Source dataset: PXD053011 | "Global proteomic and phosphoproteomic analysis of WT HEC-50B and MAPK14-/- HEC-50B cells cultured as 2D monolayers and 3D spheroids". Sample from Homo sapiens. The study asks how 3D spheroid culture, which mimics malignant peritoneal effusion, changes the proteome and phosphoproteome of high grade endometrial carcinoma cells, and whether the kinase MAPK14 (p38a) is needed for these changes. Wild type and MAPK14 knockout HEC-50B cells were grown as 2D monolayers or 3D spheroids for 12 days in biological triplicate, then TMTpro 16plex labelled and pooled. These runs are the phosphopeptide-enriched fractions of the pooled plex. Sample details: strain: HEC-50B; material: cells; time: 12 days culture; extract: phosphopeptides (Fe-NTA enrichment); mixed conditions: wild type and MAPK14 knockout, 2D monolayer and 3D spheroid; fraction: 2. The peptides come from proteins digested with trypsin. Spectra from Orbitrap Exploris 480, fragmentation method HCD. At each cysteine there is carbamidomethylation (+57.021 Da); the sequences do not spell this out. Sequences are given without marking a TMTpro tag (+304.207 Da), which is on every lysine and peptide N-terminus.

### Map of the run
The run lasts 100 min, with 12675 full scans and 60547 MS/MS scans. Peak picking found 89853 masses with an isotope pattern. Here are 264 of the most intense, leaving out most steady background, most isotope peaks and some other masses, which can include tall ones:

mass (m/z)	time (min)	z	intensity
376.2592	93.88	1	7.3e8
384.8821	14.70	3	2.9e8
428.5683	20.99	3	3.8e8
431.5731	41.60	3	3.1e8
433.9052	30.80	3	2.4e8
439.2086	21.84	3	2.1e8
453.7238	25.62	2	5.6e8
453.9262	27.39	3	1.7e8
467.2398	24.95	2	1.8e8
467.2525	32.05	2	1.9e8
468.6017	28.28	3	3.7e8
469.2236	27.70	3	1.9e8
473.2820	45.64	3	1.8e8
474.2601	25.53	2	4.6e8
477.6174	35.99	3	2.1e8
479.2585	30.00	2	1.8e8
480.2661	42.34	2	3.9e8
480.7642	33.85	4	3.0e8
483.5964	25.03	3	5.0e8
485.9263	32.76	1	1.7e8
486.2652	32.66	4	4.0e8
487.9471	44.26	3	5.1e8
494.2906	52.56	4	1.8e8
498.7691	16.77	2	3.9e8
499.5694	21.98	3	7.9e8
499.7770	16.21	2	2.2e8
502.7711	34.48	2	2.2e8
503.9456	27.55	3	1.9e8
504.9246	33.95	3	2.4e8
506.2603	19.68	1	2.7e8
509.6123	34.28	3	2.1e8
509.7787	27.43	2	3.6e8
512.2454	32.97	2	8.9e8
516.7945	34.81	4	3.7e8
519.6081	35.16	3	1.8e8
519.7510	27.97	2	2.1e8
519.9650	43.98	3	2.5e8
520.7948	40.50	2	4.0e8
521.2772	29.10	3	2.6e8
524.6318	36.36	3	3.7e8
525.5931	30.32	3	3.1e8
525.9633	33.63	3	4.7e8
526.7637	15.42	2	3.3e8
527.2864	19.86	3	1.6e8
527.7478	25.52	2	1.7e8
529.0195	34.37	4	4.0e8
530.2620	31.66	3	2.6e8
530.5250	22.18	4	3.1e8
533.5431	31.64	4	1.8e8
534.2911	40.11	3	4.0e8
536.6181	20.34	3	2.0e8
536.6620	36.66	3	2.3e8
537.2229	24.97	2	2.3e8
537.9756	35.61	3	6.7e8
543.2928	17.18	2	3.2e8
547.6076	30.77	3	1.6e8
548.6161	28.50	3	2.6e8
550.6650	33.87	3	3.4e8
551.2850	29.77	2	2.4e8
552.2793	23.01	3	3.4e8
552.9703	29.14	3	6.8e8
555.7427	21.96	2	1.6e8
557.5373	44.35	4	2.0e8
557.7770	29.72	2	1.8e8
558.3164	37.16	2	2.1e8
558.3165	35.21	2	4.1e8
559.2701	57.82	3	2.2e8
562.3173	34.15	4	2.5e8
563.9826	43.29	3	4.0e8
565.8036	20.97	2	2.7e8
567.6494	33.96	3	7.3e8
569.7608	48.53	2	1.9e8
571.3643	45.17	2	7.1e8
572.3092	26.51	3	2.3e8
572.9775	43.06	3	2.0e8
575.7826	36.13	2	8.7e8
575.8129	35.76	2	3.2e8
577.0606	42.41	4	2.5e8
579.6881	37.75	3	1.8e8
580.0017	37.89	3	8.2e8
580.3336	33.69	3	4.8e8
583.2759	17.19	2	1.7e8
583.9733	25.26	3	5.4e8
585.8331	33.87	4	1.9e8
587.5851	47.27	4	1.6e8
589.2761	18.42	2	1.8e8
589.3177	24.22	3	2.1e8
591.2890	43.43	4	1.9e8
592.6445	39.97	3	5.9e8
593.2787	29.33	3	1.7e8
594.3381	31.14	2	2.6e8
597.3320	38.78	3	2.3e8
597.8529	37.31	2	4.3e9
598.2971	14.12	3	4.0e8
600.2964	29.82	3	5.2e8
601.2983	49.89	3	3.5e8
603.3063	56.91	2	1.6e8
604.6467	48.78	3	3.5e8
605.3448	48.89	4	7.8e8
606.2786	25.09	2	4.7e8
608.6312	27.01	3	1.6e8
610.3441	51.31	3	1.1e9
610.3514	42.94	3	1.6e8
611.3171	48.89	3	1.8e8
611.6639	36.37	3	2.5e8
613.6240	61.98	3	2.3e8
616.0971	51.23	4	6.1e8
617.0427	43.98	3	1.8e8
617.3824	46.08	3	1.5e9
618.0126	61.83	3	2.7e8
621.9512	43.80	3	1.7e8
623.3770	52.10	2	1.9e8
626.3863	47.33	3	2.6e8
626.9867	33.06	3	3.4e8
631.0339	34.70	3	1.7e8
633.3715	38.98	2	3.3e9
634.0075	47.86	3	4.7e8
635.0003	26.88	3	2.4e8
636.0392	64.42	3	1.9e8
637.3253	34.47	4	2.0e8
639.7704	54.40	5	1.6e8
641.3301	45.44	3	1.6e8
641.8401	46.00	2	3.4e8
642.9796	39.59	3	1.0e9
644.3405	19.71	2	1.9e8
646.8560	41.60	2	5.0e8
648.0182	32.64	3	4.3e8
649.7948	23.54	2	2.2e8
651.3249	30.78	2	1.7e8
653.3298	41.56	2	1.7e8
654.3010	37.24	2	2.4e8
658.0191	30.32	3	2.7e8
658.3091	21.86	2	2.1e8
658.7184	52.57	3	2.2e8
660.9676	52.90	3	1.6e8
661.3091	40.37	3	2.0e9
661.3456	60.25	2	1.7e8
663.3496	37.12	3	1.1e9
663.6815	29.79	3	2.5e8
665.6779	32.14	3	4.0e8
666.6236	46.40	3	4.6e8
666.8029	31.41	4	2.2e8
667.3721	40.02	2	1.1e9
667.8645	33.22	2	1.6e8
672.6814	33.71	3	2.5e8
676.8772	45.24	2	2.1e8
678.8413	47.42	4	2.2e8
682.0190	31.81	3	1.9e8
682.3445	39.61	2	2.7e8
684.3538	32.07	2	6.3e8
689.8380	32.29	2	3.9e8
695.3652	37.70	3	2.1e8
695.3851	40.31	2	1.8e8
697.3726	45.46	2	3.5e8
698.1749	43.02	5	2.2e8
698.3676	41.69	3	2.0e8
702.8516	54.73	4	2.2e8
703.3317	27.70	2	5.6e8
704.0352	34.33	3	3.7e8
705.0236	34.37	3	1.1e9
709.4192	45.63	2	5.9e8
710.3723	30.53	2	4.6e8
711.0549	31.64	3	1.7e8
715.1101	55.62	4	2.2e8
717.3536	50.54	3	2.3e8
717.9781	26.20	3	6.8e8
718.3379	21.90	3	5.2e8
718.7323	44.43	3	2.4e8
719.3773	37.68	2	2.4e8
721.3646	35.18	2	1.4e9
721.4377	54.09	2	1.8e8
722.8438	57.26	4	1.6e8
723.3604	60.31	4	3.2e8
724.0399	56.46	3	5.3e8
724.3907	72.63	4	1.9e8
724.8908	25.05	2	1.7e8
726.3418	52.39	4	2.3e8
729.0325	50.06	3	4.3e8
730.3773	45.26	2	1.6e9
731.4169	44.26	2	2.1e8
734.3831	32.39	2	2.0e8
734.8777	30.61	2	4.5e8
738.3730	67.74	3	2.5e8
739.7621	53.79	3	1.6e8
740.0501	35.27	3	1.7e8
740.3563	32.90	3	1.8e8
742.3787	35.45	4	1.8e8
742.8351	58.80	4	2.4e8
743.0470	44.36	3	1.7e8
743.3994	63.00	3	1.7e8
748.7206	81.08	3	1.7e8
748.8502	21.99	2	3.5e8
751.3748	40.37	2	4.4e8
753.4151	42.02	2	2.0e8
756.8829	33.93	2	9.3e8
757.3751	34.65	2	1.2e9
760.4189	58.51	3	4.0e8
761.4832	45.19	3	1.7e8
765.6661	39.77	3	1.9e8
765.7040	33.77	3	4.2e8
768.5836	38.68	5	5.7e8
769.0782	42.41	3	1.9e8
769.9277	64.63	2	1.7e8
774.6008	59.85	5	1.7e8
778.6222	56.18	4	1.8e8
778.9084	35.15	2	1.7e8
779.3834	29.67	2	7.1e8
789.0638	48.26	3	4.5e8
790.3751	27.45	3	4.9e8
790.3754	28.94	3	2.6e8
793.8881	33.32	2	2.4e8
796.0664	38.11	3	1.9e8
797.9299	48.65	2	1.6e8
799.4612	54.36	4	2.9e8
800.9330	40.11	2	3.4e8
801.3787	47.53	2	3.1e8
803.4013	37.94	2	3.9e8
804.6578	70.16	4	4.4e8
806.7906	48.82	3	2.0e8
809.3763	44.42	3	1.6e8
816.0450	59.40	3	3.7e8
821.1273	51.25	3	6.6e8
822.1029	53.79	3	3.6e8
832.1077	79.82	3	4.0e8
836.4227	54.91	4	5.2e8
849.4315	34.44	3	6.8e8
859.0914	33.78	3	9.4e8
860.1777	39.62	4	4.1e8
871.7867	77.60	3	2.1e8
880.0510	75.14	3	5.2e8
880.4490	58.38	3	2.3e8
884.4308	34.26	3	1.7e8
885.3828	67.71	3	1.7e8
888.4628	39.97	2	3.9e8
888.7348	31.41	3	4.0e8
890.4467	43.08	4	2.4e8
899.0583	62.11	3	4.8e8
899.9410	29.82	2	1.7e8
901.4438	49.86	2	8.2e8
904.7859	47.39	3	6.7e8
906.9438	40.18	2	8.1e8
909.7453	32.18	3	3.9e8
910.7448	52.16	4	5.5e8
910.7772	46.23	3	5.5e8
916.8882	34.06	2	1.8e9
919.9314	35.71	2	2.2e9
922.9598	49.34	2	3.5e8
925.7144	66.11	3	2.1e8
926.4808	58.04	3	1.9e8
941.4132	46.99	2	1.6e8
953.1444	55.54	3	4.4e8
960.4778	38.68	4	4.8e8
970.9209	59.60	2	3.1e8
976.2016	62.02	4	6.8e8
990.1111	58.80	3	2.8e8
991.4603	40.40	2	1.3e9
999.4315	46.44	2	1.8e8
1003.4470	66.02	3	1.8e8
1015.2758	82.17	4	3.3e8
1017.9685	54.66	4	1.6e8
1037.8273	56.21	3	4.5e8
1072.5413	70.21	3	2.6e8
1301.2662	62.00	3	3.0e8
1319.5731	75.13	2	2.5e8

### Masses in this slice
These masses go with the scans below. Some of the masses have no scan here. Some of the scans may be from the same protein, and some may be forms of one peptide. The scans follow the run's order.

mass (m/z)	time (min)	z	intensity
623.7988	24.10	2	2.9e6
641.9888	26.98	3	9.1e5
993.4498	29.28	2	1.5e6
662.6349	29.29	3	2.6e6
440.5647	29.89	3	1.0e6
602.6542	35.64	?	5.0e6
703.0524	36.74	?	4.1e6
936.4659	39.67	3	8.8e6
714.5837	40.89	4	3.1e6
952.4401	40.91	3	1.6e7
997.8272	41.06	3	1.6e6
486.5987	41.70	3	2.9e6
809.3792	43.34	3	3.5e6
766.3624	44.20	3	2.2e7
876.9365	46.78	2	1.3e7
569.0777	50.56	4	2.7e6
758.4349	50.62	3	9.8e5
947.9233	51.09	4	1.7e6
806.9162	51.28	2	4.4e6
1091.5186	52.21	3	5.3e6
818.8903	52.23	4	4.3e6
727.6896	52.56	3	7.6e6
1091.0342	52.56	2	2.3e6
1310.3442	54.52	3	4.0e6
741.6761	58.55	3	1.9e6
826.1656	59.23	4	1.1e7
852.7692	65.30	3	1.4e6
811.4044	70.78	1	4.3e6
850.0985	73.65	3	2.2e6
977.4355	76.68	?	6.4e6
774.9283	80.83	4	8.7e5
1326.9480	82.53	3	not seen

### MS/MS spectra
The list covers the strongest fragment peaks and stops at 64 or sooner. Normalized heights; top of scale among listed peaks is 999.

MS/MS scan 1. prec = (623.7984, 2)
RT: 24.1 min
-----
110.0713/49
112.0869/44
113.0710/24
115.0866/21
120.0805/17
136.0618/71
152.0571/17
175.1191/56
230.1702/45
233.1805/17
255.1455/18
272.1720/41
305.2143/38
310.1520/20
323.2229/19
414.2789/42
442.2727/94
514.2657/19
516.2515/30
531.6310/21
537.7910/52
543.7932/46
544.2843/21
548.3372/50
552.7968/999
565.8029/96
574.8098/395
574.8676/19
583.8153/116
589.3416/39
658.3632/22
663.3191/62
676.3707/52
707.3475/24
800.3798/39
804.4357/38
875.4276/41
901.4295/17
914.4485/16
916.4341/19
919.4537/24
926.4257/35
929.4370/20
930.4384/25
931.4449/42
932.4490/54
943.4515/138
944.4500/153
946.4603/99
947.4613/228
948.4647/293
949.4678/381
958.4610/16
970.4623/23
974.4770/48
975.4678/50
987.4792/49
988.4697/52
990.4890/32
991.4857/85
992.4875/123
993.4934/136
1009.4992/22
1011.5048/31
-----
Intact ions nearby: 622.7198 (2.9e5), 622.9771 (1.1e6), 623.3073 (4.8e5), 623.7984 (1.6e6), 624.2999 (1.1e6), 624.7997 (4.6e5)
Plausible peptides:
1. HFSQTS(ph)R, probability 0.60
2. HFSQT(ph)SR, probability 0.35
The site of the modification is ambiguous.
From: Serine-protein kinase ATM (ATM, Q13315)
Peak labels (top candidate): [(110.0713, "imm(H)"), (112.0869, "imm(R-NH3)"), (120.0805, "imm(F)"), (175.1191, "y1"), (305.2143, "whole tag"), (414.2789, "a1"), (442.2727, "b1"), (574.8098, "precursor-H3PO4^2+"), (589.3416, "b2"), (658.3632, "b3-H2O"), (676.3707, "b3"), (707.3475, "y6-H3PO4"), (804.4357, "b4")]

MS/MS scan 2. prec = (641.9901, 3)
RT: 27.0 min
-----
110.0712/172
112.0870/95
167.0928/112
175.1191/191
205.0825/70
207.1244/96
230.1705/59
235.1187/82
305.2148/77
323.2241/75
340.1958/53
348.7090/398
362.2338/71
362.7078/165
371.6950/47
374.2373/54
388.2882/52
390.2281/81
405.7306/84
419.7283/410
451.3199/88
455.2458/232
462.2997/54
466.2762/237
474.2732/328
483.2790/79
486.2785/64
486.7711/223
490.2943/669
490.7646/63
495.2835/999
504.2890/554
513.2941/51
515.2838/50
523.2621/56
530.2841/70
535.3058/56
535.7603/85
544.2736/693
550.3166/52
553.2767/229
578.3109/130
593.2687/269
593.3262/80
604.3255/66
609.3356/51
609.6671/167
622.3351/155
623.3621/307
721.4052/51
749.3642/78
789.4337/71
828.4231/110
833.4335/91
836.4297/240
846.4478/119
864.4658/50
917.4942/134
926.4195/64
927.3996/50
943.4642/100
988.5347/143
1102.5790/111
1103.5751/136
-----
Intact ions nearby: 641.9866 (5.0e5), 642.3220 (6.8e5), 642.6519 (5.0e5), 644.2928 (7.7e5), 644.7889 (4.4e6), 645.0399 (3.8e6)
Plausible peptides:
1. GQPHNAAGPS(ph)PHTLR, probability 0.99
From: Rho GTPase-activating protein 17 (ARHGAP17, Q68EM7)
Peak labels: [(110.0712, "imm(H)"), (112.0870, "imm(R-NH3)"), (175.1191, "y1"), (305.2148, "whole tag"), (362.2338, "b1"), (362.7078, "b4^2+"), (419.7283, "b5^2+"), (455.2458, "b6^2+"), (462.2997, "a2"), (490.2943, "b2"), (490.7646, "b7^2+"), (609.3356, "precursor-H3PO4^3+"), (623.3621, "y5"), (789.4337, "y7-H3PO4"), (917.4942, "y9-H3PO4"), (926.4195, "y8-H2O"), (927.3996, "y8-NH3"), (988.5347, "y10-H3PO4"), (1102.5790, "y11-H3PO4"), (1103.5751, "y11-H3PO4 isotope")]

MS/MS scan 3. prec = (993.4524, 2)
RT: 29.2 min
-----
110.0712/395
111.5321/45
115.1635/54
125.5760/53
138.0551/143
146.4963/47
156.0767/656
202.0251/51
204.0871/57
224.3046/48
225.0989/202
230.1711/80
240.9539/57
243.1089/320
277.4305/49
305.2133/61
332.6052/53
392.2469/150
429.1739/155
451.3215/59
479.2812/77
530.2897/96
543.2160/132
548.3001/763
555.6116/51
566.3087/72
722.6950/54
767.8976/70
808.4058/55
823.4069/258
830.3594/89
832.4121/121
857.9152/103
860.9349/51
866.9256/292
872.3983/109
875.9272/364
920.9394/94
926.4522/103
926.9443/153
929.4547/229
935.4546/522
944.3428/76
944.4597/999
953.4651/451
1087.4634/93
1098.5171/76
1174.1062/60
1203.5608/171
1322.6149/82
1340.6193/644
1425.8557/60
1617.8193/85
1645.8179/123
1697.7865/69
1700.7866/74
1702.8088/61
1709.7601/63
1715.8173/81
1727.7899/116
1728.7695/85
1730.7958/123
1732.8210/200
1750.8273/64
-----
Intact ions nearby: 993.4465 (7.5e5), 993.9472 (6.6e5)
Plausible peptides:
1. SSS(ph)PRGEASSLNGESH, probability 0.99
From: YY1-associated factor 2 (YAF2, Q8IY57)
Peak labels: [(110.0712, "imm(H)"), (156.0767, "y1"), (225.0989, "y2-H2O"), (243.1089, "y2"), (305.2133, "whole tag"), (392.2469, "b1"), (429.1739, "y4"), (479.2812, "b2"), (543.2160, "y5"), (548.3001, "b3-H3PO4"), (823.4069, "b14-H3PO4^2+"), (830.3594, "y8"), (866.9256, "b15-H3PO4^2+"), (872.3983, "b14^2+"), (944.4597, "precursor-H3PO4^2+"), (1087.4634, "y11"), (1322.6149, "y13-H2O"), (1340.6193, "y13"), (1645.8179, "b14-H3PO4")]

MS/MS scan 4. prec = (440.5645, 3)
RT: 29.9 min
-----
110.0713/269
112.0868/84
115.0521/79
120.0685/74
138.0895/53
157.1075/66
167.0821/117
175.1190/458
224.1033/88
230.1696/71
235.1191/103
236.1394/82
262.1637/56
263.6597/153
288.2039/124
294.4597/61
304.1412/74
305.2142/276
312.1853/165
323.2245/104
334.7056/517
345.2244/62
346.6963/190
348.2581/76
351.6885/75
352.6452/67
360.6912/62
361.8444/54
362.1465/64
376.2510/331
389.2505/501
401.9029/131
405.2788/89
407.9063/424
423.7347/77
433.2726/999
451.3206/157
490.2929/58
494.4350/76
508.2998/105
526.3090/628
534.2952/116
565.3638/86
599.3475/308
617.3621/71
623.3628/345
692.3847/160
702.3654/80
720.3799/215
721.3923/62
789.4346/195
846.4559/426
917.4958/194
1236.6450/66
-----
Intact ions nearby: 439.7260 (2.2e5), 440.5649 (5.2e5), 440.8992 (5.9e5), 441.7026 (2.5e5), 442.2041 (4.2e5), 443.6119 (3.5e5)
Plausible peptides:
1. AGPS(ph)PHTLR, probability 0.99
From: Rho GTPase-activating protein 17 (ARHGAP17, Q68EM7)
Peak labels: [(110.0713, "imm(H)"), (112.0868, "imm(R-NH3)"), (157.1075, "y1-H2O"), (175.1190, "y1"), (235.1191, "int PH"), (263.6597, "y4^2+"), (288.2039, "y2"), (305.2142, "whole tag"), (312.1853, "y5^2+"), (346.6963, "y6-H3PO4^2+"), (348.2581, "a1"), (376.2510, "b1"), (389.2505, "y3"), (405.2788, "a2"), (407.9063, "precursor-H3PO4^3+"), (423.7347, "y8-H3PO4^2+"), (433.2726, "b2"), (508.2998, "y4-H2O"), (526.3090, "y4"), (599.3475, "b4-H3PO4"), (623.3628, "y5"), (692.3847, "y6-H3PO4"), (789.4346, "y7-H3PO4"), (846.4559, "y8-H3PO4")]

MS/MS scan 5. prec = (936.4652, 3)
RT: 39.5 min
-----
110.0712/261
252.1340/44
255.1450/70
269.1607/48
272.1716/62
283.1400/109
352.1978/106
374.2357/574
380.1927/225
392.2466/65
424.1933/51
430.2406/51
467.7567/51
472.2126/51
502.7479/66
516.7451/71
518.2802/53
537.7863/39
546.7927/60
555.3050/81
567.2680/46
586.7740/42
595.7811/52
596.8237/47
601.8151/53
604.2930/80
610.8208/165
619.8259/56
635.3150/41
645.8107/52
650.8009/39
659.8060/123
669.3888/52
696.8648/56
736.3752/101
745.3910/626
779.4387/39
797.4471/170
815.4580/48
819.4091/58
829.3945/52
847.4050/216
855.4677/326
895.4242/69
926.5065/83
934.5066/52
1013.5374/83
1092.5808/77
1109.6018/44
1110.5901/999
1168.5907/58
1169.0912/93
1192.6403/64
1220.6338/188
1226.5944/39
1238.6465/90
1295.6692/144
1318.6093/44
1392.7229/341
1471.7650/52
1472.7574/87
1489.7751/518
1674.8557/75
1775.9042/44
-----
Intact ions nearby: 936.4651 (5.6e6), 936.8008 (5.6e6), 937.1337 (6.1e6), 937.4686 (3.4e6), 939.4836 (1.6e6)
Plausible peptides:
1. S(ph)PPTQHTGQPPGQPSAPSQLSAPR, probability 0.98
From: Rho GTPase-activating protein 17 (ARHGAP17, Q68EM7)
Peak labels: [(110.0712, "imm(H)"), (252.1340, "int PPG"), (255.1450, "y2-NH3"), (272.1716, "y2"), (283.1400, "int GQP"), (380.1927, "int GQPP"), (424.1933, "int QHTG"), (430.2406, "y4"), (467.7567, "b6-H3PO4^2+"), (472.2126, "b1"), (516.7451, "b6^2+"), (518.2802, "b7-H3PO4^2+"), (546.7927, "b8-H3PO4^2+"), (567.2680, "b7^2+"), (586.7740, "b8-H2O^2+"), (595.7811, "b8^2+"), (610.8208, "b9-H3PO4^2+"), (619.8259, "y12^2+"), (650.8009, "b9-H2O^2+"), (659.8060, "b9^2+"), (669.3888, "b4-H3PO4"), (696.8648, "y14^2+"), (745.3910, "y15^2+"), (797.4471, "b5-H3PO4"), (855.4677, "y8"), (895.4242, "b5"), (926.5065, "y9"), (934.5066, "b6-H3PO4"), (1013.5374, "y10"), (1092.5808, "b8-H3PO4"), (1110.5901, "y11"), (1168.5907, "y23^2+"), (1169.0912, "y23^2+ isotope"), (1220.6338, "b9-H3PO4"), (1238.6465, "y12"), (1295.6692, "y13"), (1318.6093, "b9"), (1392.7229, "y14"), (1471.7650, "b12-H3PO4"), (1472.7574, "y15-NH3"), (1489.7751, "y15"), (1674.8557, "y17"), (1775.9042, "y18")]

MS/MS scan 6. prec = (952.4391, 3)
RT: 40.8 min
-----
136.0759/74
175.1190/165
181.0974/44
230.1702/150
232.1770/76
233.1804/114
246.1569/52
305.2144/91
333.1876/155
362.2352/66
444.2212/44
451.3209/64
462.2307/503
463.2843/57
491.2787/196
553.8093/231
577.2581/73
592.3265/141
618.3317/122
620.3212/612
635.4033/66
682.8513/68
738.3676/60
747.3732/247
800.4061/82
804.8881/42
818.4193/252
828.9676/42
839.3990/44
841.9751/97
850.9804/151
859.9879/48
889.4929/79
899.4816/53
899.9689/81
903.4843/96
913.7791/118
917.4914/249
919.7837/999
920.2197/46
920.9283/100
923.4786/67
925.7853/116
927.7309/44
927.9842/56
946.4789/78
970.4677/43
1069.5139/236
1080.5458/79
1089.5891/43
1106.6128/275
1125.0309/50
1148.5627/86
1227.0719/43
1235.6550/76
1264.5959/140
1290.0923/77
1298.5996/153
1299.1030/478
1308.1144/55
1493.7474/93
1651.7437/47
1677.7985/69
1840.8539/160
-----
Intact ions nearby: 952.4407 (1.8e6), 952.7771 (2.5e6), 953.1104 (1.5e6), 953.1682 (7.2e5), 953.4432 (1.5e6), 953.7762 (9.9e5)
Plausible peptides:
1. GEEPTVYS(ph)DEEEPKDESAR, probability 0.99
From: Membrane-associated progesterone receptor component 1 (PGRMC1, O00264)
Peak labels: [(136.0759, "imm(Y)"), (175.1190, "y1"), (246.1569, "y2"), (305.2144, "whole tag"), (333.1876, "y3"), (362.2352, "b1"), (444.2212, "y4-H2O"), (462.2307, "y4"), (463.2843, "a2"), (491.2787, "b2"), (553.8093, "y7^2+"), (577.2581, "y5"), (592.3265, "a3"), (618.3317, "y8^2+"), (620.3212, "b3"), (682.8513, "y9^2+"), (738.3676, "y10-H2O^2+"), (747.3732, "y10^2+"), (800.4061, "b5-H2O"), (804.8881, "y11^2+"), (818.4193, "b5"), (839.3990, "y12-H3PO4^2+"), (889.4929, "a6"), (899.4816, "b6-H2O"), (917.4914, "b6"), (919.7837, "precursor-H3PO4^3+"), (920.9283, "y13-H3PO4^2+"), (970.4677, "y14-H3PO4^2+"), (1069.5139, "y16-H3PO4^2+"), (1080.5458, "b7"), (1089.5891, "y7-NH3"), (1106.6128, "y7"), (1148.5627, "b15-H3PO4^2+"), (1235.6550, "y8"), (1264.5959, "b9-H3PO4"), (1493.7474, "y10"), (1651.7437, "b12-H3PO4"), (1677.7985, "y12-H3PO4"), (1840.8539, "y13-H3PO4")]

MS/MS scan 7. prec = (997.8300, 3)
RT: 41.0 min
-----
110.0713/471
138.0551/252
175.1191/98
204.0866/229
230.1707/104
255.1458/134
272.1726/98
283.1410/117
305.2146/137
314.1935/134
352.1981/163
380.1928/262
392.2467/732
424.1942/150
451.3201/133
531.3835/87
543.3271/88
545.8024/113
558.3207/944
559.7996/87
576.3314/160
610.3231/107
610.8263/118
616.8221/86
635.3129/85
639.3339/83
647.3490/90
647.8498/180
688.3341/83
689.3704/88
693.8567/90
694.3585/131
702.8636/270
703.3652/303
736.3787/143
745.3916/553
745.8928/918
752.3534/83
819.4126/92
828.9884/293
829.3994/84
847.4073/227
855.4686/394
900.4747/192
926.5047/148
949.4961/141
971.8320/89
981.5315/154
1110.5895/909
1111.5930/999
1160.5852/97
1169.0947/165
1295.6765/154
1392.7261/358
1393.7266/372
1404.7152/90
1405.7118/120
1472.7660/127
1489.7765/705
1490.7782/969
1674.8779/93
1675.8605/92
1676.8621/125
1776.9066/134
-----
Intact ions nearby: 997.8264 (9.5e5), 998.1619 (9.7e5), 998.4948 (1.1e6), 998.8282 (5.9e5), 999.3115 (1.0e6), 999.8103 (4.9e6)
Compared with scan 5, the neutral mass is about 184.09 Da heavier. Recurring here: that scan's y2, y8, y9, y11, y13, y14, y15 and y15^2+.
Plausible peptides:
1. SPSPPT(ph)QHTGQPPGQPSAPSQLSAPR, probability 0.65
2. SPS(ph)PPTQHTGQPPGQPSAPSQLSAPR, probability 0.30
The site of the modification is ambiguous.
From: Rho GTPase-activating protein 17 (ARHGAP17, Q68EM7)
Peak labels (top candidate): [(110.0713, "imm(H)"), (175.1191, "y1"), (255.1458, "y2-NH3"), (272.1726, "y2"), (283.1410, "int GQP"), (305.2146, "whole tag"), (380.1928, "int GQPP"), (392.2467, "b1"), (424.1942, "int QHTG"), (543.3271, "y5"), (558.3207, "b3-H2O"), (559.7996, "b8-H3PO4^2+"), (576.3314, "b3"), (610.3231, "b9-H3PO4^2+"), (610.8263, "y12-H2O^2+"), (639.3339, "y13-H2O^2+"), (702.8636, "b11-H3PO4^2+"), (703.3652, "b11-H3PO4^2+ isotope"), (745.3916, "y15^2+"), (745.8928, "y15^2+ isotope"), (855.4686, "y8"), (926.5047, "y9"), (981.5315, "b7-H3PO4"), (1110.5895, "y11"), (1111.5930, "y11 isotope"), (1295.6765, "y13"), (1392.7261, "y14"), (1393.7266, "y14 isotope"), (1404.7152, "b11-H3PO4"), (1405.7118, "b11-H3PO4 isotope"), (1489.7765, "y15"), (1490.7782, "y15 isotope")]

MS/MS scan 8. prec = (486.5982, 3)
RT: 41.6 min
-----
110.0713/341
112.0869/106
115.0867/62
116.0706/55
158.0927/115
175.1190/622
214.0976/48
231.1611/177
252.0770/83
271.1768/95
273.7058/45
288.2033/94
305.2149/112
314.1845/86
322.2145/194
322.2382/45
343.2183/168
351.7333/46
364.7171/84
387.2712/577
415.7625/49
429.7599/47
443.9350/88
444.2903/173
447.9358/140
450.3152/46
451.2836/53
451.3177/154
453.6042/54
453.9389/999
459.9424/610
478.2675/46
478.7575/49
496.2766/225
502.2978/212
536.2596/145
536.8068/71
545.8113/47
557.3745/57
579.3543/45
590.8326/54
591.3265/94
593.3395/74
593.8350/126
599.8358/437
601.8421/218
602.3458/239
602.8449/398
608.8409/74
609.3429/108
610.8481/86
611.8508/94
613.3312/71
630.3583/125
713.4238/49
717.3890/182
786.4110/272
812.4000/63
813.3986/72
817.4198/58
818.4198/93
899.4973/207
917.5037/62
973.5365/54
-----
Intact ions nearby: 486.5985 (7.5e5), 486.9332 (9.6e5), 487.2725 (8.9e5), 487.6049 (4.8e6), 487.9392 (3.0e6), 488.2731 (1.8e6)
Plausible peptides:
1. RLS(ph)SQDVLR, probability 0.98
From: Histone acetyltransferase KAT6A (KAT6A, Q92794)
Peak labels: [(112.0869, "imm(R-NH3)"), (158.0927, "y1-NH3"), (175.1190, "y1"), (231.1611, "b1^2+"), (271.1768, "y2-NH3"), (288.2033, "y2"), (305.2149, "whole tag"), (322.2145, "b3-H3PO4^2+"), (387.2712, "y3"), (429.7599, "b5-H3PO4^2+"), (453.9389, "precursor-H3PO4^3+"), (502.2978, "y4"), (536.2596, "b6^2+"), (536.8068, "b7-H3PO4^2+"), (557.3745, "b2-NH3"), (613.3312, "y5-NH3"), (630.3583, "y5"), (717.3890, "y6"), (786.4110, "y7-H3PO4"), (899.4973, "y8-H3PO4"), (973.5365, "b6-H3PO4")]

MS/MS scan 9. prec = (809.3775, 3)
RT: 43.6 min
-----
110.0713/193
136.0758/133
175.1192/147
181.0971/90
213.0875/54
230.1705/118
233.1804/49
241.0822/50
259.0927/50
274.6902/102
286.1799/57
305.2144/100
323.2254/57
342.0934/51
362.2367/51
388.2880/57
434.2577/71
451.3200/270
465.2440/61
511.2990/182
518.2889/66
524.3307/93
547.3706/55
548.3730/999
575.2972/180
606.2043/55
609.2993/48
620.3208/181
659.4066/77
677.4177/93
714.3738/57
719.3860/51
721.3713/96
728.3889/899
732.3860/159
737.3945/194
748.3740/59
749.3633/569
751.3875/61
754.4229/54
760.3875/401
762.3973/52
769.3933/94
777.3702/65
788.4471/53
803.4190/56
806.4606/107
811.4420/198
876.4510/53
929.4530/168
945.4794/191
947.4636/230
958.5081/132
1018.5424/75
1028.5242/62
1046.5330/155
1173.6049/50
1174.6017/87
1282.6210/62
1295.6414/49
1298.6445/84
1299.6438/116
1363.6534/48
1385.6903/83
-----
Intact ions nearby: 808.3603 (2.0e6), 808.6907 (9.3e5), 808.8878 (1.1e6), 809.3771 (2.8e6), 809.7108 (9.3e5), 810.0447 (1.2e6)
Plausible peptides:
1. EGEEPTVYS(ph)DEEEPK, probability 0.90
2. EGEEPTVY(ph)SDEEEPK, probability 0.10
The site of the modification is ambiguous.
From: Membrane-associated progesterone receptor component 1 (PGRMC1, O00264)
Peak labels (top candidate): [(136.0758, "imm(Y)"), (274.6902, "y2^2+"), (305.2144, "whole tag"), (434.2577, "b1"), (451.3200, "y1"), (548.3730, "y2"), (620.3208, "b3"), (659.4066, "y3-H2O"), (677.4177, "y3"), (721.3713, "a4"), (749.3633, "b4"), (788.4471, "y4-H2O"), (806.4606, "y4"), (929.4530, "b6-H2O"), (947.4636, "b6"), (1018.5424, "a7"), (1028.5242, "b7-H2O"), (1046.5330, "b7"), (1282.6210, "y8-H3PO4")]

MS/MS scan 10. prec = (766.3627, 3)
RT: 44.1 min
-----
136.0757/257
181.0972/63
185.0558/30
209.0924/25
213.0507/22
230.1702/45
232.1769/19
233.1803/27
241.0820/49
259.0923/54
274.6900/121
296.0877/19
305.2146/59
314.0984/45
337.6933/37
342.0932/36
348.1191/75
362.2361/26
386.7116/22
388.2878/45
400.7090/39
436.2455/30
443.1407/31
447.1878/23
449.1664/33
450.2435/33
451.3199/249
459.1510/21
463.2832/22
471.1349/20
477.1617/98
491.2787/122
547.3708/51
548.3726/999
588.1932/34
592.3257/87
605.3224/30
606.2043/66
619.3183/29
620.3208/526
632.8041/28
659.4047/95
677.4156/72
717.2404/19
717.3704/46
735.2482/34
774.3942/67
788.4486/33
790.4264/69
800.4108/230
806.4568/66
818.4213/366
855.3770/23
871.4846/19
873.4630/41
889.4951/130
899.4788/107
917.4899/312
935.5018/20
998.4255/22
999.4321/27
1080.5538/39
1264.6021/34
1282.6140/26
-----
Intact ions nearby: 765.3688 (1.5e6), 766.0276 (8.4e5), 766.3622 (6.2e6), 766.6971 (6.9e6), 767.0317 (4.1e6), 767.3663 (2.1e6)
Against scan 9, the neutral mass is about 129.04 Da lighter. Recurring here: that scan's y1, y2, y2^2+, y3 and y4. Shifted by that mass: scan 9's b3 to 491.2787 (b2 here), b4 to 620.3208 (b3 here), b6 to 818.4213 (b5 here), b7 to 917.4899 (b6 here).
Plausible peptides:
1. GEEPTVYS(ph)DEEEPK, probability 0.99
From: Membrane-associated progesterone receptor component 1 (PGRMC1, O00264)
Peak labels: [(136.0757, "imm(Y)"), (241.0820, "int EE-H2O"), (259.0923, "int EE"), (274.6900, "y2^2+"), (305.2146, "whole tag"), (362.2361, "b1"), (451.3199, "y1"), (463.2832, "a2"), (491.2787, "b2"), (548.3726, "y2"), (592.3257, "a3"), (620.3208, "b3"), (659.4047, "y3-H2O"), (677.4156, "y3"), (717.3704, "b4"), (788.4486, "y4-H2O"), (790.4264, "a5"), (800.4108, "b5-H2O"), (806.4568, "y4"), (818.4213, "b5"), (889.4951, "a6"), (899.4788, "b6-H2O"), (917.4899, "b6"), (935.5018, "y5"), (1080.5538, "b7"), (1264.6021, "b9-H3PO4"), (1282.6140, "y8-H3PO4")]

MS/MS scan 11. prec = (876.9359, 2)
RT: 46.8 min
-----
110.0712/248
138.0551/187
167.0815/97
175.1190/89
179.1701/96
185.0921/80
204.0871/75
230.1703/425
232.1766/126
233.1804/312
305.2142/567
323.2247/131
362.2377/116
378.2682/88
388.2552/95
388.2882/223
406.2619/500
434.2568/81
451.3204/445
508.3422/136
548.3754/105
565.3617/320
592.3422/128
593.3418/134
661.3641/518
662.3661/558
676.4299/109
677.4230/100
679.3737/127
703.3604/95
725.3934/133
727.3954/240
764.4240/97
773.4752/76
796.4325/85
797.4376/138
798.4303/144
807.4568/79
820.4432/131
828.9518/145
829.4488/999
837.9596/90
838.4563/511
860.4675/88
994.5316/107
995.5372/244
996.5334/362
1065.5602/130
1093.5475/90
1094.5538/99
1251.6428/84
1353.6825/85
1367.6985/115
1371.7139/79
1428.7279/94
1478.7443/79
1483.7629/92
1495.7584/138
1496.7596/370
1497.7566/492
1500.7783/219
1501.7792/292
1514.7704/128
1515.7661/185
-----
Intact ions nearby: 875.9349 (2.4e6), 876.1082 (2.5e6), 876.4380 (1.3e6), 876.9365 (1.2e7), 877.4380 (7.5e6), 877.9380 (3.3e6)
Plausible peptides:
1. TWS(ph)PTACGGK, probability 0.80
2. TWSPT(ph)ACGGK, probability 0.15
The site of the modification is ambiguous.
From: SH2 domain-containing adapter protein B (SHB, Q15464)
Peak labels (top candidate): [(305.2142, "whole tag"), (378.2682, "a1"), (406.2619, "b1"), (451.3204, "y1"), (508.3422, "y2"), (565.3617, "y3"), (592.3422, "b2"), (661.3641, "b3-H3PO4"), (725.3934, "y4"), (796.4325, "y5"), (994.5316, "y7")]

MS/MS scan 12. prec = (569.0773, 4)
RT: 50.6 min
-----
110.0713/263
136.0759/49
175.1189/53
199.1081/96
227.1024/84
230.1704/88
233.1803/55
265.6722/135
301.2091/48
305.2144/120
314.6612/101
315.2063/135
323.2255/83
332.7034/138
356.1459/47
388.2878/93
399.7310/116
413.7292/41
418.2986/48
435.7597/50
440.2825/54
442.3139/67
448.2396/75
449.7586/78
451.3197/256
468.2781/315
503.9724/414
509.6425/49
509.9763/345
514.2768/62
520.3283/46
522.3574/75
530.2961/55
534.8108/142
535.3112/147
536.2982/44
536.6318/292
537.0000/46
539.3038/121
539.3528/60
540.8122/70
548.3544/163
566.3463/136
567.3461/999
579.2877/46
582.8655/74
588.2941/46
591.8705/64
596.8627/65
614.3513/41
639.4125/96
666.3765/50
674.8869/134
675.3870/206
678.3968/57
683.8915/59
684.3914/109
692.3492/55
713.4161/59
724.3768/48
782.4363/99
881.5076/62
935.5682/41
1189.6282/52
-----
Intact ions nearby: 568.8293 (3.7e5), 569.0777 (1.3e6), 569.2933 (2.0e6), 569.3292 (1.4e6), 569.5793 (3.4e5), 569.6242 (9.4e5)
Plausible peptides:
1. YVPPHLS(ph)PDKK, probability 0.99
From: Poly(ADP-ribose) glycohydrolase (PARG, Q86W56)
Peak labels: [(110.0713, "imm(H)"), (136.0759, "imm(Y)"), (305.2144, "whole tag"), (440.2825, "a1"), (442.3139, "y2^2+"), (449.7586, "b5^2+"), (451.3197, "y1"), (468.2781, "b1"), (539.3528, "a2"), (540.8122, "b7-H3PO4^2+"), (548.3544, "y4^2+"), (567.3461, "b2"), (582.8655, "y5-H3PO4^2+"), (639.4125, "y6-H3PO4^2+")]

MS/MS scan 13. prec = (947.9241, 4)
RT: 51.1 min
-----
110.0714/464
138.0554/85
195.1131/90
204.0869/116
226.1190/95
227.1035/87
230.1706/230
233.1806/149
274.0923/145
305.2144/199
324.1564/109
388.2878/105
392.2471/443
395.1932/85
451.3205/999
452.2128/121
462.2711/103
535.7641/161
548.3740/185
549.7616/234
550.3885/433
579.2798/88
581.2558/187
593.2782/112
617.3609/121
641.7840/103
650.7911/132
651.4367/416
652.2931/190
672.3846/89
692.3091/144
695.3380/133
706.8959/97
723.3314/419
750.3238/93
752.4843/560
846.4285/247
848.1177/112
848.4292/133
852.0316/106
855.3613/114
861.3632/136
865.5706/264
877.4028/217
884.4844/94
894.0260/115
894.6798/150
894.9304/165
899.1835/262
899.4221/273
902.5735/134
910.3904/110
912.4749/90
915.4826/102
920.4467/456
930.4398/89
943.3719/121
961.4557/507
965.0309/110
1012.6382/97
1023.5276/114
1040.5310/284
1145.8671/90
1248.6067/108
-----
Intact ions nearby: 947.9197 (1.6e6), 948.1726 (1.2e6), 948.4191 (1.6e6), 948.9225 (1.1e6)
Plausible peptides:
1. SPQNDDHSDT(ph)DS(ph)EENRDNQQFLTTVK, probability 0.85
2. SPQNDDHS(ph)DTDS(ph)EENRDNQQFLTTVK, probability 0.15
The site of the modification is ambiguous.
From: Poly(ADP-ribose) glycohydrolase (PARG, Q86W56)
Peak labels (top candidate): [(110.0714, "imm(H)"), (226.1190, "int PQ"), (305.2144, "whole tag"), (392.2471, "b1"), (451.3205, "y1"), (549.7616, "b7^2+"), (550.3885, "y2"), (593.2782, "b8^2+"), (617.3609, "b3"), (641.7840, "b9-H2O^2+"), (650.7911, "b9^2+"), (651.4367, "y3"), (692.3091, "b10-H3PO4^2+"), (752.4843, "y4"), (846.4285, "b5"), (865.5706, "y5"), (884.4844, "y12^2+"), (961.4557, "b6"), (1012.6382, "y6")]

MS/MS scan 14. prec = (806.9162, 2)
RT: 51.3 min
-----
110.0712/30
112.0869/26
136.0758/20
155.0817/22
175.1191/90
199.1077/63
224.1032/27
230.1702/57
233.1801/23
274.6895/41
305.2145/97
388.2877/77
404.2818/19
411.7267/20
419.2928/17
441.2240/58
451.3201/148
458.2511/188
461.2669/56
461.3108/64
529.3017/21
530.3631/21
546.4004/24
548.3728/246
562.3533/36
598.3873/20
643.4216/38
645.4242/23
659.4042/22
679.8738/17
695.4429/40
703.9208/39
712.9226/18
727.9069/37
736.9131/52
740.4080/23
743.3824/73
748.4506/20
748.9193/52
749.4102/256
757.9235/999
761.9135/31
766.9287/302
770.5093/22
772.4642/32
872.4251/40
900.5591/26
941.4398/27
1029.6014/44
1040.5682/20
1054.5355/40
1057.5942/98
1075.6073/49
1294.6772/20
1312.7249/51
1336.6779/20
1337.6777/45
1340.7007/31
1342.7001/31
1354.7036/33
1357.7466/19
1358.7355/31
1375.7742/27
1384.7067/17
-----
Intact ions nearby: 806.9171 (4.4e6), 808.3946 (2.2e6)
Plausible peptides:
1. RLS(ph)EGVEPWR, probability 0.99
From: Histone acetyltransferase KAT6A (KAT6A, Q92794)
Peak labels: [(112.0869, "imm(R-NH3)"), (175.1191, "y1"), (305.2145, "whole tag"), (441.2240, "y3-NH3"), (458.2511, "y3"), (461.3108, "b1"), (529.3017, "b7-H3PO4^2+"), (546.4004, "a2"), (643.4216, "b3-H3PO4"), (743.3824, "y6"), (757.9235, "precursor-H3PO4^2+"), (772.4642, "b4-H3PO4"), (872.4251, "y7"), (941.4398, "y8-H3PO4"), (1054.5355, "y9-H3PO4"), (1057.5942, "b7-H3PO4")]

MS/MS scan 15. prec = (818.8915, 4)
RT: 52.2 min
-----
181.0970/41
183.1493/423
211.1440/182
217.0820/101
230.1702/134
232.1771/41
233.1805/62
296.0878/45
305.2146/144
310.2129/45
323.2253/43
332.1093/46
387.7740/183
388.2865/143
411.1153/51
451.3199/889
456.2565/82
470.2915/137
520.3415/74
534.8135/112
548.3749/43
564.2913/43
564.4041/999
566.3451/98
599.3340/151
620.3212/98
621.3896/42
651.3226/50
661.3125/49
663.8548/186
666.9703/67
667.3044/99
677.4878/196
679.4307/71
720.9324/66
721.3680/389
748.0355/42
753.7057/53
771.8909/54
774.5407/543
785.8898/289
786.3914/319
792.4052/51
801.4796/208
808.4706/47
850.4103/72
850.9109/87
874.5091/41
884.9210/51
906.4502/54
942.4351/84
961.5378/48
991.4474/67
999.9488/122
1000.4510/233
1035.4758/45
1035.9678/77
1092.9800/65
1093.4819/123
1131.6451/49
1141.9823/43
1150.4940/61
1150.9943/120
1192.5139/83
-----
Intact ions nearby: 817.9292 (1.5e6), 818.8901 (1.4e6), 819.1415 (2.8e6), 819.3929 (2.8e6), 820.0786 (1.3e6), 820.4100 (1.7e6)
Plausible peptides:
1. SKDEEEDEES(ph)DDADDTPILK, probability 0.99
From: Histone acetyltransferase KAT6A (KAT6A, Q92794)
Peak labels: [(183.1493, "int PI-CO"), (211.1440, "int PI"), (217.0820, "int DT"), (305.2146, "whole tag"), (332.1093, "int DDT"), (387.7740, "y4^2+"), (451.3199, "y1"), (470.2915, "b3^2+"), (534.8135, "b4^2+"), (564.4041, "y2"), (599.3340, "b5^2+"), (663.8548, "b6^2+"), (677.4878, "y3"), (721.3680, "b7^2+"), (774.5407, "y4"), (785.8898, "b8^2+"), (786.3914, "b8^2+ isotope"), (850.4103, "b9^2+"), (850.9109, "b9^2+ isotope"), (884.9210, "b10-H3PO4^2+"), (942.4351, "b11-H3PO4^2+"), (999.9488, "b12-H3PO4^2+"), (1000.4510, "b12-H3PO4^2+ isotope"), (1035.4758, "b13-H3PO4^2+"), (1092.9800, "b14-H3PO4^2+"), (1093.4819, "b14-H3PO4^2+ isotope"), (1150.4940, "b15-H3PO4^2+"), (1150.9943, "b15-H3PO4^2+ isotope")]

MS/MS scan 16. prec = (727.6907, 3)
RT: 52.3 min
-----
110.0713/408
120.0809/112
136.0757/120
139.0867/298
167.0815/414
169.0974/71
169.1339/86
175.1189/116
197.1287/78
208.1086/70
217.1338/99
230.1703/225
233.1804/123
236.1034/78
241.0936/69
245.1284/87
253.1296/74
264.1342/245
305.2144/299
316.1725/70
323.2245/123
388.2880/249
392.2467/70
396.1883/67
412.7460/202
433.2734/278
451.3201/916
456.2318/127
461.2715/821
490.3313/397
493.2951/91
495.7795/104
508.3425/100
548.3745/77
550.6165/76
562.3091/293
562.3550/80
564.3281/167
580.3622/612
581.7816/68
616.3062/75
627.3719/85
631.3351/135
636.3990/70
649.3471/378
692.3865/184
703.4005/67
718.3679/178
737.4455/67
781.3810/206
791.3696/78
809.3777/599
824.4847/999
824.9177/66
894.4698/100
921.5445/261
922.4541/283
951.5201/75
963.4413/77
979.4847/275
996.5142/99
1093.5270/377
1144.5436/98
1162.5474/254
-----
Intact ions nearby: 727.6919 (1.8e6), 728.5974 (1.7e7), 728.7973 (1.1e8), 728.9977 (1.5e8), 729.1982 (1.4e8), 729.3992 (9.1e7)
Plausible peptides:
1. QESCLGNS(ph)PPFEK, probability 0.99
From: Poly(ADP-ribose) glycohydrolase (PARG, Q86W56)
Peak labels: [(120.0809, "imm(F)"), (217.1338, "int PF-CO"), (245.1284, "int PF"), (305.2144, "whole tag"), (412.7460, "y4^2+"), (433.2734, "b1"), (451.3201, "y1"), (461.2715, "y5^2+"), (495.7795, "y6-H3PO4^2+"), (562.3550, "y2-H2O"), (580.3622, "y2"), (631.3351, "b3-H2O"), (649.3471, "b3"), (781.3810, "a4"), (791.3696, "b4-H2O"), (809.3777, "b4"), (824.4847, "y4"), (894.4698, "a5"), (921.5445, "y5"), (922.4541, "b5"), (979.4847, "b6"), (1093.5270, "b7"), (1162.5474, "b8-H3PO4")]

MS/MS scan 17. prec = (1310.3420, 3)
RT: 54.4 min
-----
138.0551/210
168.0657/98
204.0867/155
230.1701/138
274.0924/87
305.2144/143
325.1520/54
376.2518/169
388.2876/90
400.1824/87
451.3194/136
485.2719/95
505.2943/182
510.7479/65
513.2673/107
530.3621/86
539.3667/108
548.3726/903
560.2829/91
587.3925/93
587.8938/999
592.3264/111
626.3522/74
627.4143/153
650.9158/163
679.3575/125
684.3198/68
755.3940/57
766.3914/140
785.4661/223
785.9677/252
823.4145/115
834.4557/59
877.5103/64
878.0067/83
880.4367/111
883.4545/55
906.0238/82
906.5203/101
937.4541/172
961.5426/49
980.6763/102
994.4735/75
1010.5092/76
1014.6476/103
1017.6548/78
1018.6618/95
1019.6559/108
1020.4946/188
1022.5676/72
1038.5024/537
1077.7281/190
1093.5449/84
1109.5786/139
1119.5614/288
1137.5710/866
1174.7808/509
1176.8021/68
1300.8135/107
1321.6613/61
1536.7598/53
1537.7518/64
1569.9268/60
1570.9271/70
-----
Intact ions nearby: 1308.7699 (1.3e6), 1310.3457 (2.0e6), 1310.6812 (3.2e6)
Plausible peptides:
1. AESSSGGGTVPSSAGILEQGPSPGDGS(ph)PPKPK via the M+1 peak, probability 0.95
From: Rho GTPase-activating protein 17 (ARHGAP17, Q68EM7)
Peak labels: [(305.2144, "whole tag"), (376.2518, "b1"), (400.1824, "int PSSAG"), (451.3194, "y1"), (505.2943, "b2"), (513.2673, "int PSSAGI"), (530.3621, "y2-H2O"), (539.3667, "y4^2+"), (548.3726, "y2"), (587.8938, "y5^2+"), (592.3264, "b3"), (627.4143, "int PPK"), (650.9158, "y7-H3PO4^2+"), (679.3575, "b4"), (766.3914, "b5"), (785.4661, "y10-H3PO4^2+"), (785.9677, "y10-H3PO4^2+ isotope"), (823.4145, "b6"), (834.4557, "y10^2+"), (877.5103, "y12-H3PO4^2+"), (878.0067, "y12-H3PO4^2+ isotope"), (880.4367, "b7"), (906.0238, "y13-H3PO4^2+"), (906.5203, "y13-H3PO4^2+ isotope"), (937.4541, "b8"), (980.6763, "y3"), (1010.5092, "a9"), (1020.4946, "b9-H2O"), (1038.5024, "b9"), (1077.7281, "y4"), (1109.5786, "a10"), (1119.5614, "b10-H2O"), (1137.5710, "b10"), (1174.7808, "y5"), (1300.8135, "y7-H3PO4"), (1321.6613, "b12"), (1536.7598, "b15"), (1537.7518, "b15 isotope"), (1569.9268, "y10-H3PO4"), (1570.9271, "y10-H3PO4 isotope")]

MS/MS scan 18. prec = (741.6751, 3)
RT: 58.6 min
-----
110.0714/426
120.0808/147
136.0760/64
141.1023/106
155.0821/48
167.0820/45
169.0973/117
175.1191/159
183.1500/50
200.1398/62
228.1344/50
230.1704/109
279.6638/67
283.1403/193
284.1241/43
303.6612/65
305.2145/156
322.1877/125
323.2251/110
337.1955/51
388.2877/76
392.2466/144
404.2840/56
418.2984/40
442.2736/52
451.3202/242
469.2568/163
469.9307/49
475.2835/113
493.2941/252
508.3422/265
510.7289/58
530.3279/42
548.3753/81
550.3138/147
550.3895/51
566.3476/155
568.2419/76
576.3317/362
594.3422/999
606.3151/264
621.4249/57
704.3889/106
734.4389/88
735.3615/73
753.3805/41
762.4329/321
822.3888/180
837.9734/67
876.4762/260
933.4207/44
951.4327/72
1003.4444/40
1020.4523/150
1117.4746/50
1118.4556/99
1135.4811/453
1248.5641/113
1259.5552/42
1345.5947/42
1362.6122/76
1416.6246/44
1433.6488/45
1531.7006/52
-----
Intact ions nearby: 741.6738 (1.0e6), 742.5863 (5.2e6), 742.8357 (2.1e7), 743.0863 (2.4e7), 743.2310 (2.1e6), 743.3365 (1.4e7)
Plausible peptides:
1. STTPANLDS(ph)ESEHFFR via the M+1 peak, probability 0.99
From: Serine-protein kinase ATM (ATM, Q13315)
Peak labels: [(110.0714, "imm(H)"), (120.0808, "imm(F)"), (141.1023, "int PA-CO"), (169.0973, "int PA"), (175.1191, "y1"), (200.1398, "int NL-CO"), (228.1344, "int NL"), (283.1403, "int PAN"), (303.6612, "y4^2+"), (305.2145, "whole tag"), (322.1877, "y2"), (392.2466, "b1"), (469.2568, "y3"), (475.2835, "b2-H2O"), (493.2941, "b2"), (510.7289, "y8-H3PO4^2+"), (566.3476, "a3"), (568.2419, "y9-H3PO4^2+"), (576.3317, "b3-H2O"), (594.3422, "b3"), (606.3151, "y4"), (734.4389, "a5"), (735.3615, "y5"), (762.4329, "b5"), (822.3888, "y6"), (876.4762, "b6"), (933.4207, "y7-H2O"), (951.4327, "y7"), (1020.4523, "y8-H3PO4"), (1135.4811, "y9-H3PO4"), (1248.5641, "y10-H3PO4"), (1362.6122, "y11-H3PO4"), (1433.6488, "y12-H3PO4")]

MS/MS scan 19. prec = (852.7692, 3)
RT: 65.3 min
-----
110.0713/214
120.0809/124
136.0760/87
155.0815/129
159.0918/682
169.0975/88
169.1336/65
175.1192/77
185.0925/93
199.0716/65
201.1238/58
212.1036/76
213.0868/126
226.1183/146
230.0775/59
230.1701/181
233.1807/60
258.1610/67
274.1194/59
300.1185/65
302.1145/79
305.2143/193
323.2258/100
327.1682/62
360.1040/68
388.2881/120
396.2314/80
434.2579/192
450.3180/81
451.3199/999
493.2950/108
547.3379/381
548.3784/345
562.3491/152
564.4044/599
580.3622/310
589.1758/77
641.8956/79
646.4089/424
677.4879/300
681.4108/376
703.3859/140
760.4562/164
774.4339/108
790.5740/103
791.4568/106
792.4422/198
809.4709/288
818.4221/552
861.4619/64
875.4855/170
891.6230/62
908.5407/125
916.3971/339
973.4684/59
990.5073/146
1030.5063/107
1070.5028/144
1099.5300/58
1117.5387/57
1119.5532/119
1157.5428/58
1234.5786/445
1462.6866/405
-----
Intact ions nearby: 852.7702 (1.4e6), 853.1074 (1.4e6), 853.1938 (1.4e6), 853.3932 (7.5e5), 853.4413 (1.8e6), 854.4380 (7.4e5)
Plausible peptides:
1. ELVNDDEDIDWVQTEK, probability 0.99
From: Protein kinase C iota type (PRKCI, P41743)
Peak labels: [(159.0918, "imm(W)"), (230.0775, "int ND"), (274.1194, "int DW-CO"), (302.1145, "int DW"), (305.2143, "whole tag"), (360.1040, "int DDE"), (396.2314, "y4-H2O^2+"), (434.2579, "b1"), (451.3199, "y1"), (547.3379, "b2"), (562.3491, "y2-H2O"), (580.3622, "y2"), (646.4089, "b3"), (681.4108, "y3"), (760.4562, "b4"), (791.4568, "y4-H2O"), (792.4422, "y4-NH3"), (809.4709, "y4"), (875.4855, "b5"), (908.5407, "y5"), (990.5073, "b6"), (1119.5532, "b7"), (1234.5786, "b8"), (1462.6866, "b10")]

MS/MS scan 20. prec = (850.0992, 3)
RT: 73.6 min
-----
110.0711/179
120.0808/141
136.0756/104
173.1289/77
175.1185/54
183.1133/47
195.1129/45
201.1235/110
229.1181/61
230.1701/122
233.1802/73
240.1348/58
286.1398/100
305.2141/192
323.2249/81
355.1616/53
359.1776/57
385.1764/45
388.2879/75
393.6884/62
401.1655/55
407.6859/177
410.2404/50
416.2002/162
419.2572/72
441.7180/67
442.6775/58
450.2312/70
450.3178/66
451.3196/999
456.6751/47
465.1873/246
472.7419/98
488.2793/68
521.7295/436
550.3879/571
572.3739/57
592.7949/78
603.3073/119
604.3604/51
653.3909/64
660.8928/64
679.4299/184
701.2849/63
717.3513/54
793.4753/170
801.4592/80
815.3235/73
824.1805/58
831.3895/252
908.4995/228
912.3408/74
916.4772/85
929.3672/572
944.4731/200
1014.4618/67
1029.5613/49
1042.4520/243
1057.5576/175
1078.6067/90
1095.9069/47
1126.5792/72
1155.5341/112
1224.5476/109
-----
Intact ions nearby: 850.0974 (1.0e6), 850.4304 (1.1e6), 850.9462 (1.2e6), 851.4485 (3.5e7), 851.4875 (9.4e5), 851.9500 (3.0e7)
Plausible peptides:
1. NS(ph)DNNLLSLDGLDNEVK, probability 0.99
From: Trafficking protein particle complex subunit 8 (TRAPPC8, Q9Y2L5)
Peak labels: [(173.1289, "int LS-CO"), (183.1133, "int LS-H2O"), (201.1235, "int LS"), (229.1181, "int LD"), (286.1398, "int LDG"), (305.2141, "whole tag"), (401.1655, "int DGLD"), (419.2572, "b1"), (451.3196, "y1"), (488.2793, "b2-H3PO4"), (550.3879, "y2"), (603.3073, "b3-H3PO4"), (679.4299, "y3"), (701.2849, "b3"), (717.3513, "b4-H3PO4"), (793.4753, "y4"), (801.4592, "y12-H2O^2+"), (815.3235, "b4"), (831.3895, "b5-H3PO4"), (908.4995, "y5"), (912.3408, "b5-NH3"), (929.3672, "b5"), (944.4731, "b6-H3PO4"), (1014.4618, "a6"), (1042.4520, "b6"), (1057.5576, "b7-H3PO4"), (1078.6067, "y7"), (1155.5341, "b7"), (1224.5476, "b8-H2O")]

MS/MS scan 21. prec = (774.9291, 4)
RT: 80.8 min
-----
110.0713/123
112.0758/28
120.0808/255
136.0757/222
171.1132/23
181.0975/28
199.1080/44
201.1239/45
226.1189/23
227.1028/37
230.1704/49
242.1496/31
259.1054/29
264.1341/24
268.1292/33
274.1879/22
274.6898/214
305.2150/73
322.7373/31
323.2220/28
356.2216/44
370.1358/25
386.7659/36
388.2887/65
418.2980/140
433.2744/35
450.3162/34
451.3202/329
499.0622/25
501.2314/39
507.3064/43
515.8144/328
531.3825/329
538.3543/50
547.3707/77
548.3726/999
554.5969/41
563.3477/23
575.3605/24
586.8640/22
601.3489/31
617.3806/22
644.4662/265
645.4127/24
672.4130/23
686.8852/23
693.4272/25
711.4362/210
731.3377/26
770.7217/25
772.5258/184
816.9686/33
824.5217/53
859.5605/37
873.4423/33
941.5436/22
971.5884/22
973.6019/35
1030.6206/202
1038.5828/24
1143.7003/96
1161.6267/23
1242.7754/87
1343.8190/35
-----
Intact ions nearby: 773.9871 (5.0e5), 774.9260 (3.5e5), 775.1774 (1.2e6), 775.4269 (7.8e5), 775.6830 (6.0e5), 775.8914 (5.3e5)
Plausible peptides:
1. LIIQSNGLVTTT(ph)PTSSQFLYPK, probability 0.45
2. LIIQSNGLVTTTPTS(ph)SQFLYPK, probability 0.15
3. LIIQSNGLVTTTPTSS(ph)QFLYPK, probability 0.15
4. LIIQSNGLVTT(ph)TPTSSQFLYPK, probability 0.10
The site of the modification is ambiguous.
From: Transcription factor JunD (JUND, P17535)
Peak labels (top candidate): [(120.0808, "imm(F)"), (136.0757, "imm(Y)"), (171.1132, "int GL"), (181.0975, "int PT-H2O"), (199.1080, "int PT"), (201.1239, "int VT"), (242.1496, "int IQ"), (259.1054, "int SNG"), (274.6898, "y2^2+"), (305.2150, "whole tag"), (356.2216, "y3^2+"), (418.2980, "b1"), (451.3202, "y1"), (501.2314, "int PTSSQ"), (531.3825, "b2"), (548.3726, "y2"), (644.4662, "b3"), (693.4272, "y3-H2O"), (711.4362, "y3"), (772.5258, "b4"), (824.5217, "y4"), (859.5605, "b5"), (971.5884, "y5"), (973.6019, "b6"), (1030.6206, "b7"), (1143.7003, "b8"), (1242.7754, "b9"), (1343.8190, "b10")]

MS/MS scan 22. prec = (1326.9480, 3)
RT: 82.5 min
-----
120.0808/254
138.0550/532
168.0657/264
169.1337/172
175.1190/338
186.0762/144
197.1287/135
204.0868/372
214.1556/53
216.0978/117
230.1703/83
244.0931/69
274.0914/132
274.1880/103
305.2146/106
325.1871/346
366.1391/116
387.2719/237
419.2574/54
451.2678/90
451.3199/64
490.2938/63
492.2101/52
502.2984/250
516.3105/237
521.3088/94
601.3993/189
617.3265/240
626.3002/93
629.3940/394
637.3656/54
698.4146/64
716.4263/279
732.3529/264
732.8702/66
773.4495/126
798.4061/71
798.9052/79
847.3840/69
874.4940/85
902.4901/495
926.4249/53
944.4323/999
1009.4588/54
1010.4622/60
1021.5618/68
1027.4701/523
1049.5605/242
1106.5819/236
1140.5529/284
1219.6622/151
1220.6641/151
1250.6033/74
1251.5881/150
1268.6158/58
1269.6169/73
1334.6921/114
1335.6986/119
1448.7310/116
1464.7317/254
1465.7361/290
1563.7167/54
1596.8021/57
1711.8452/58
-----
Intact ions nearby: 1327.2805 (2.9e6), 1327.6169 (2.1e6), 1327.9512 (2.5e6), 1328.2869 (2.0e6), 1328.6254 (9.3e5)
Plausible peptides:
1. PNISGEFGLDNFDSQFTNEPVQLT(ph)PDDDDIVR, probability 0.98
From: Protein kinase C iota type (PRKCI, P41743)
Peak labels: [(120.0808, "imm(F)"), (169.1337, "int PV-CO"), (175.1190, "y1"), (197.1287, "int PV"), (216.0978, "int SQ"), (244.0931, "int NE"), (274.1880, "y2"), (305.2146, "whole tag"), (325.1871, "int PVQ"), (387.2719, "y3"), (492.2101, "int FTNE"), (502.2984, "y4"), (516.3105, "b2"), (601.3993, "a3"), (617.3265, "y5"), (629.3940, "b3"), (698.4146, "b4-H2O"), (716.4263, "b4"), (732.3529, "y6"), (732.8702, "y13-H3PO4^2+"), (773.4495, "b5"), (847.3840, "y7"), (874.4940, "a6"), (902.4901, "b6"), (926.4249, "y8-H2O"), (944.4323, "y8"), (1021.5618, "a7"), (1049.5605, "b7"), (1106.5819, "b8"), (1140.5529, "y10-H3PO4"), (1219.6622, "b9"), (1220.6641, "b9 isotope"), (1268.6158, "y11-H3PO4"), (1269.6169, "y11-H3PO4 isotope"), (1334.6921, "b10"), (1335.6986, "b10 isotope"), (1448.7310, "b11"), (1464.7317, "y13-H3PO4"), (1465.7361, "y13-H3PO4 isotope")]

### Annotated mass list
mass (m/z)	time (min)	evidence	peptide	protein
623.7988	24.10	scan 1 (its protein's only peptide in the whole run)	HFSQTS(ph)R (site uncertain)	ATM (rests on one peptide)
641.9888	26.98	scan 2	GQPHNAAGPS(ph)PHTLR	ARHGAP17
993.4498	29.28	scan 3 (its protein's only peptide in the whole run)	SSS(ph)PRGEASSLNGESH	YAF2 (rests on one peptide)
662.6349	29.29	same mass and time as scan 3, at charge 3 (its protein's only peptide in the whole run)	SSS(ph)PRGEASSLNGESH	YAF2 (rests on one peptide)
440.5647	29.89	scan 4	AGPS(ph)PHTLR	ARHGAP17
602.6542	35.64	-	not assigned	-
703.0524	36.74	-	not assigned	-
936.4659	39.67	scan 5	S(ph)PPTQHTGQPPGQPSAPSQLSAPR	ARHGAP17
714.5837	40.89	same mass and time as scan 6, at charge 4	GEEPTVYS(ph)DEEEPKDESAR	PGRMC1
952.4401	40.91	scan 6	GEEPTVYS(ph)DEEEPKDESAR	PGRMC1
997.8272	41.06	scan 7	SPSPPT(ph)QHTGQPPGQPSAPSQLSAPR (site uncertain)	ARHGAP17
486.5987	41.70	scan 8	RLS(ph)SQDVLR	KAT6A
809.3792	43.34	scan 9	EGEEPTVYS(ph)DEEEPK (site uncertain)	PGRMC1
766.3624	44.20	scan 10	GEEPTVYS(ph)DEEEPK	PGRMC1
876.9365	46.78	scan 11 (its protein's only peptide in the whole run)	TWS(ph)PTACGGK (site uncertain)	SHB (rests on one peptide)
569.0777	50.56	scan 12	YVPPHLS(ph)PDKK	PARG
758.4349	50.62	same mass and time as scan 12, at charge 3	YVPPHLS(ph)PDKK	PARG
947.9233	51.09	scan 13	SPQNDDHSDT(ph)DS(ph)EENRDNQQFLTTVK (site uncertain)	PARG
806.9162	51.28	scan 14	RLS(ph)EGVEPWR	KAT6A
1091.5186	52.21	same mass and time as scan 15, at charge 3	SKDEEEDEES(ph)DDADDTPILK	KAT6A
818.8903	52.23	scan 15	SKDEEEDEES(ph)DDADDTPILK	KAT6A
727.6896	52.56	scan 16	QESCLGNS(ph)PPFEK	PARG
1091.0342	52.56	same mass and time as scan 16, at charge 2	QESCLGNS(ph)PPFEK	PARG
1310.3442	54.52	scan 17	AESSSGGGTVPSSAGILEQGPSPGDGS(ph)PPKPK via the M+1 peak	ARHGAP17
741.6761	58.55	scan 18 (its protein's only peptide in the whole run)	STTPANLDS(ph)ESEHFFR via the M+1 peak	ATM (rests on one peptide)
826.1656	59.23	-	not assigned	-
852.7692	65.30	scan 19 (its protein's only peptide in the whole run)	ELVNDDEDIDWVQTEK	PRKCI (rests on one peptide)
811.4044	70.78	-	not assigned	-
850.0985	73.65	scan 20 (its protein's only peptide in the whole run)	NS(ph)DNNLLSLDGLDNEVK	TRAPPC8 (rests on one peptide)
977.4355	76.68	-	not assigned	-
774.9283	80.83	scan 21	LIIQSNGLVTTT(ph)PTSSQFLYPK (site uncertain)	JUND
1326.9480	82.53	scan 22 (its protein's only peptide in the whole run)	PNISGEFGLDNFDSQFTNEPVQLT(ph)PDDDDIVR	PRKCI (rests on one peptide)

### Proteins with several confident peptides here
- Scans 1 and 18: 2 peptides of Serine-protein kinase ATM (ATM, Q13315). These scans cover residues 1876-1898 of its 3056 residues.
- Scans 2, 4, 5, 7 and 17: 5 peptides of Rho GTPase-activating protein 17 (ARHGAP17, Q68EM7). These scans cover residues 549-580, 616-630 and 674-699 of its 881 residues.
- Scans 6, 9 and 10: 3 peptides of Membrane-associated progesterone receptor component 1 (PGRMC1, O00264). These scans cover residues 173-192 of its 195 residues.
- Scans 8, 14 and 15: 3 peptides of Histone acetyltransferase KAT6A (KAT6A, Q92794). These scans cover residues 939-948, 1087-1095 and 1104-1123 of its 2004 residues.
- Scans 12, 13 and 16: 3 peptides of Poly(ADP-ribose) glycohydrolase (PARG, Q86W56). These scans cover residues 190-215, 284-296 and 442-452 of its 976 residues.
- Scans 19 and 22: 2 peptides of Protein kinase C iota type (PRKCI, P41743). These scans cover residues 288-303 and 541-572 of its 596 residues.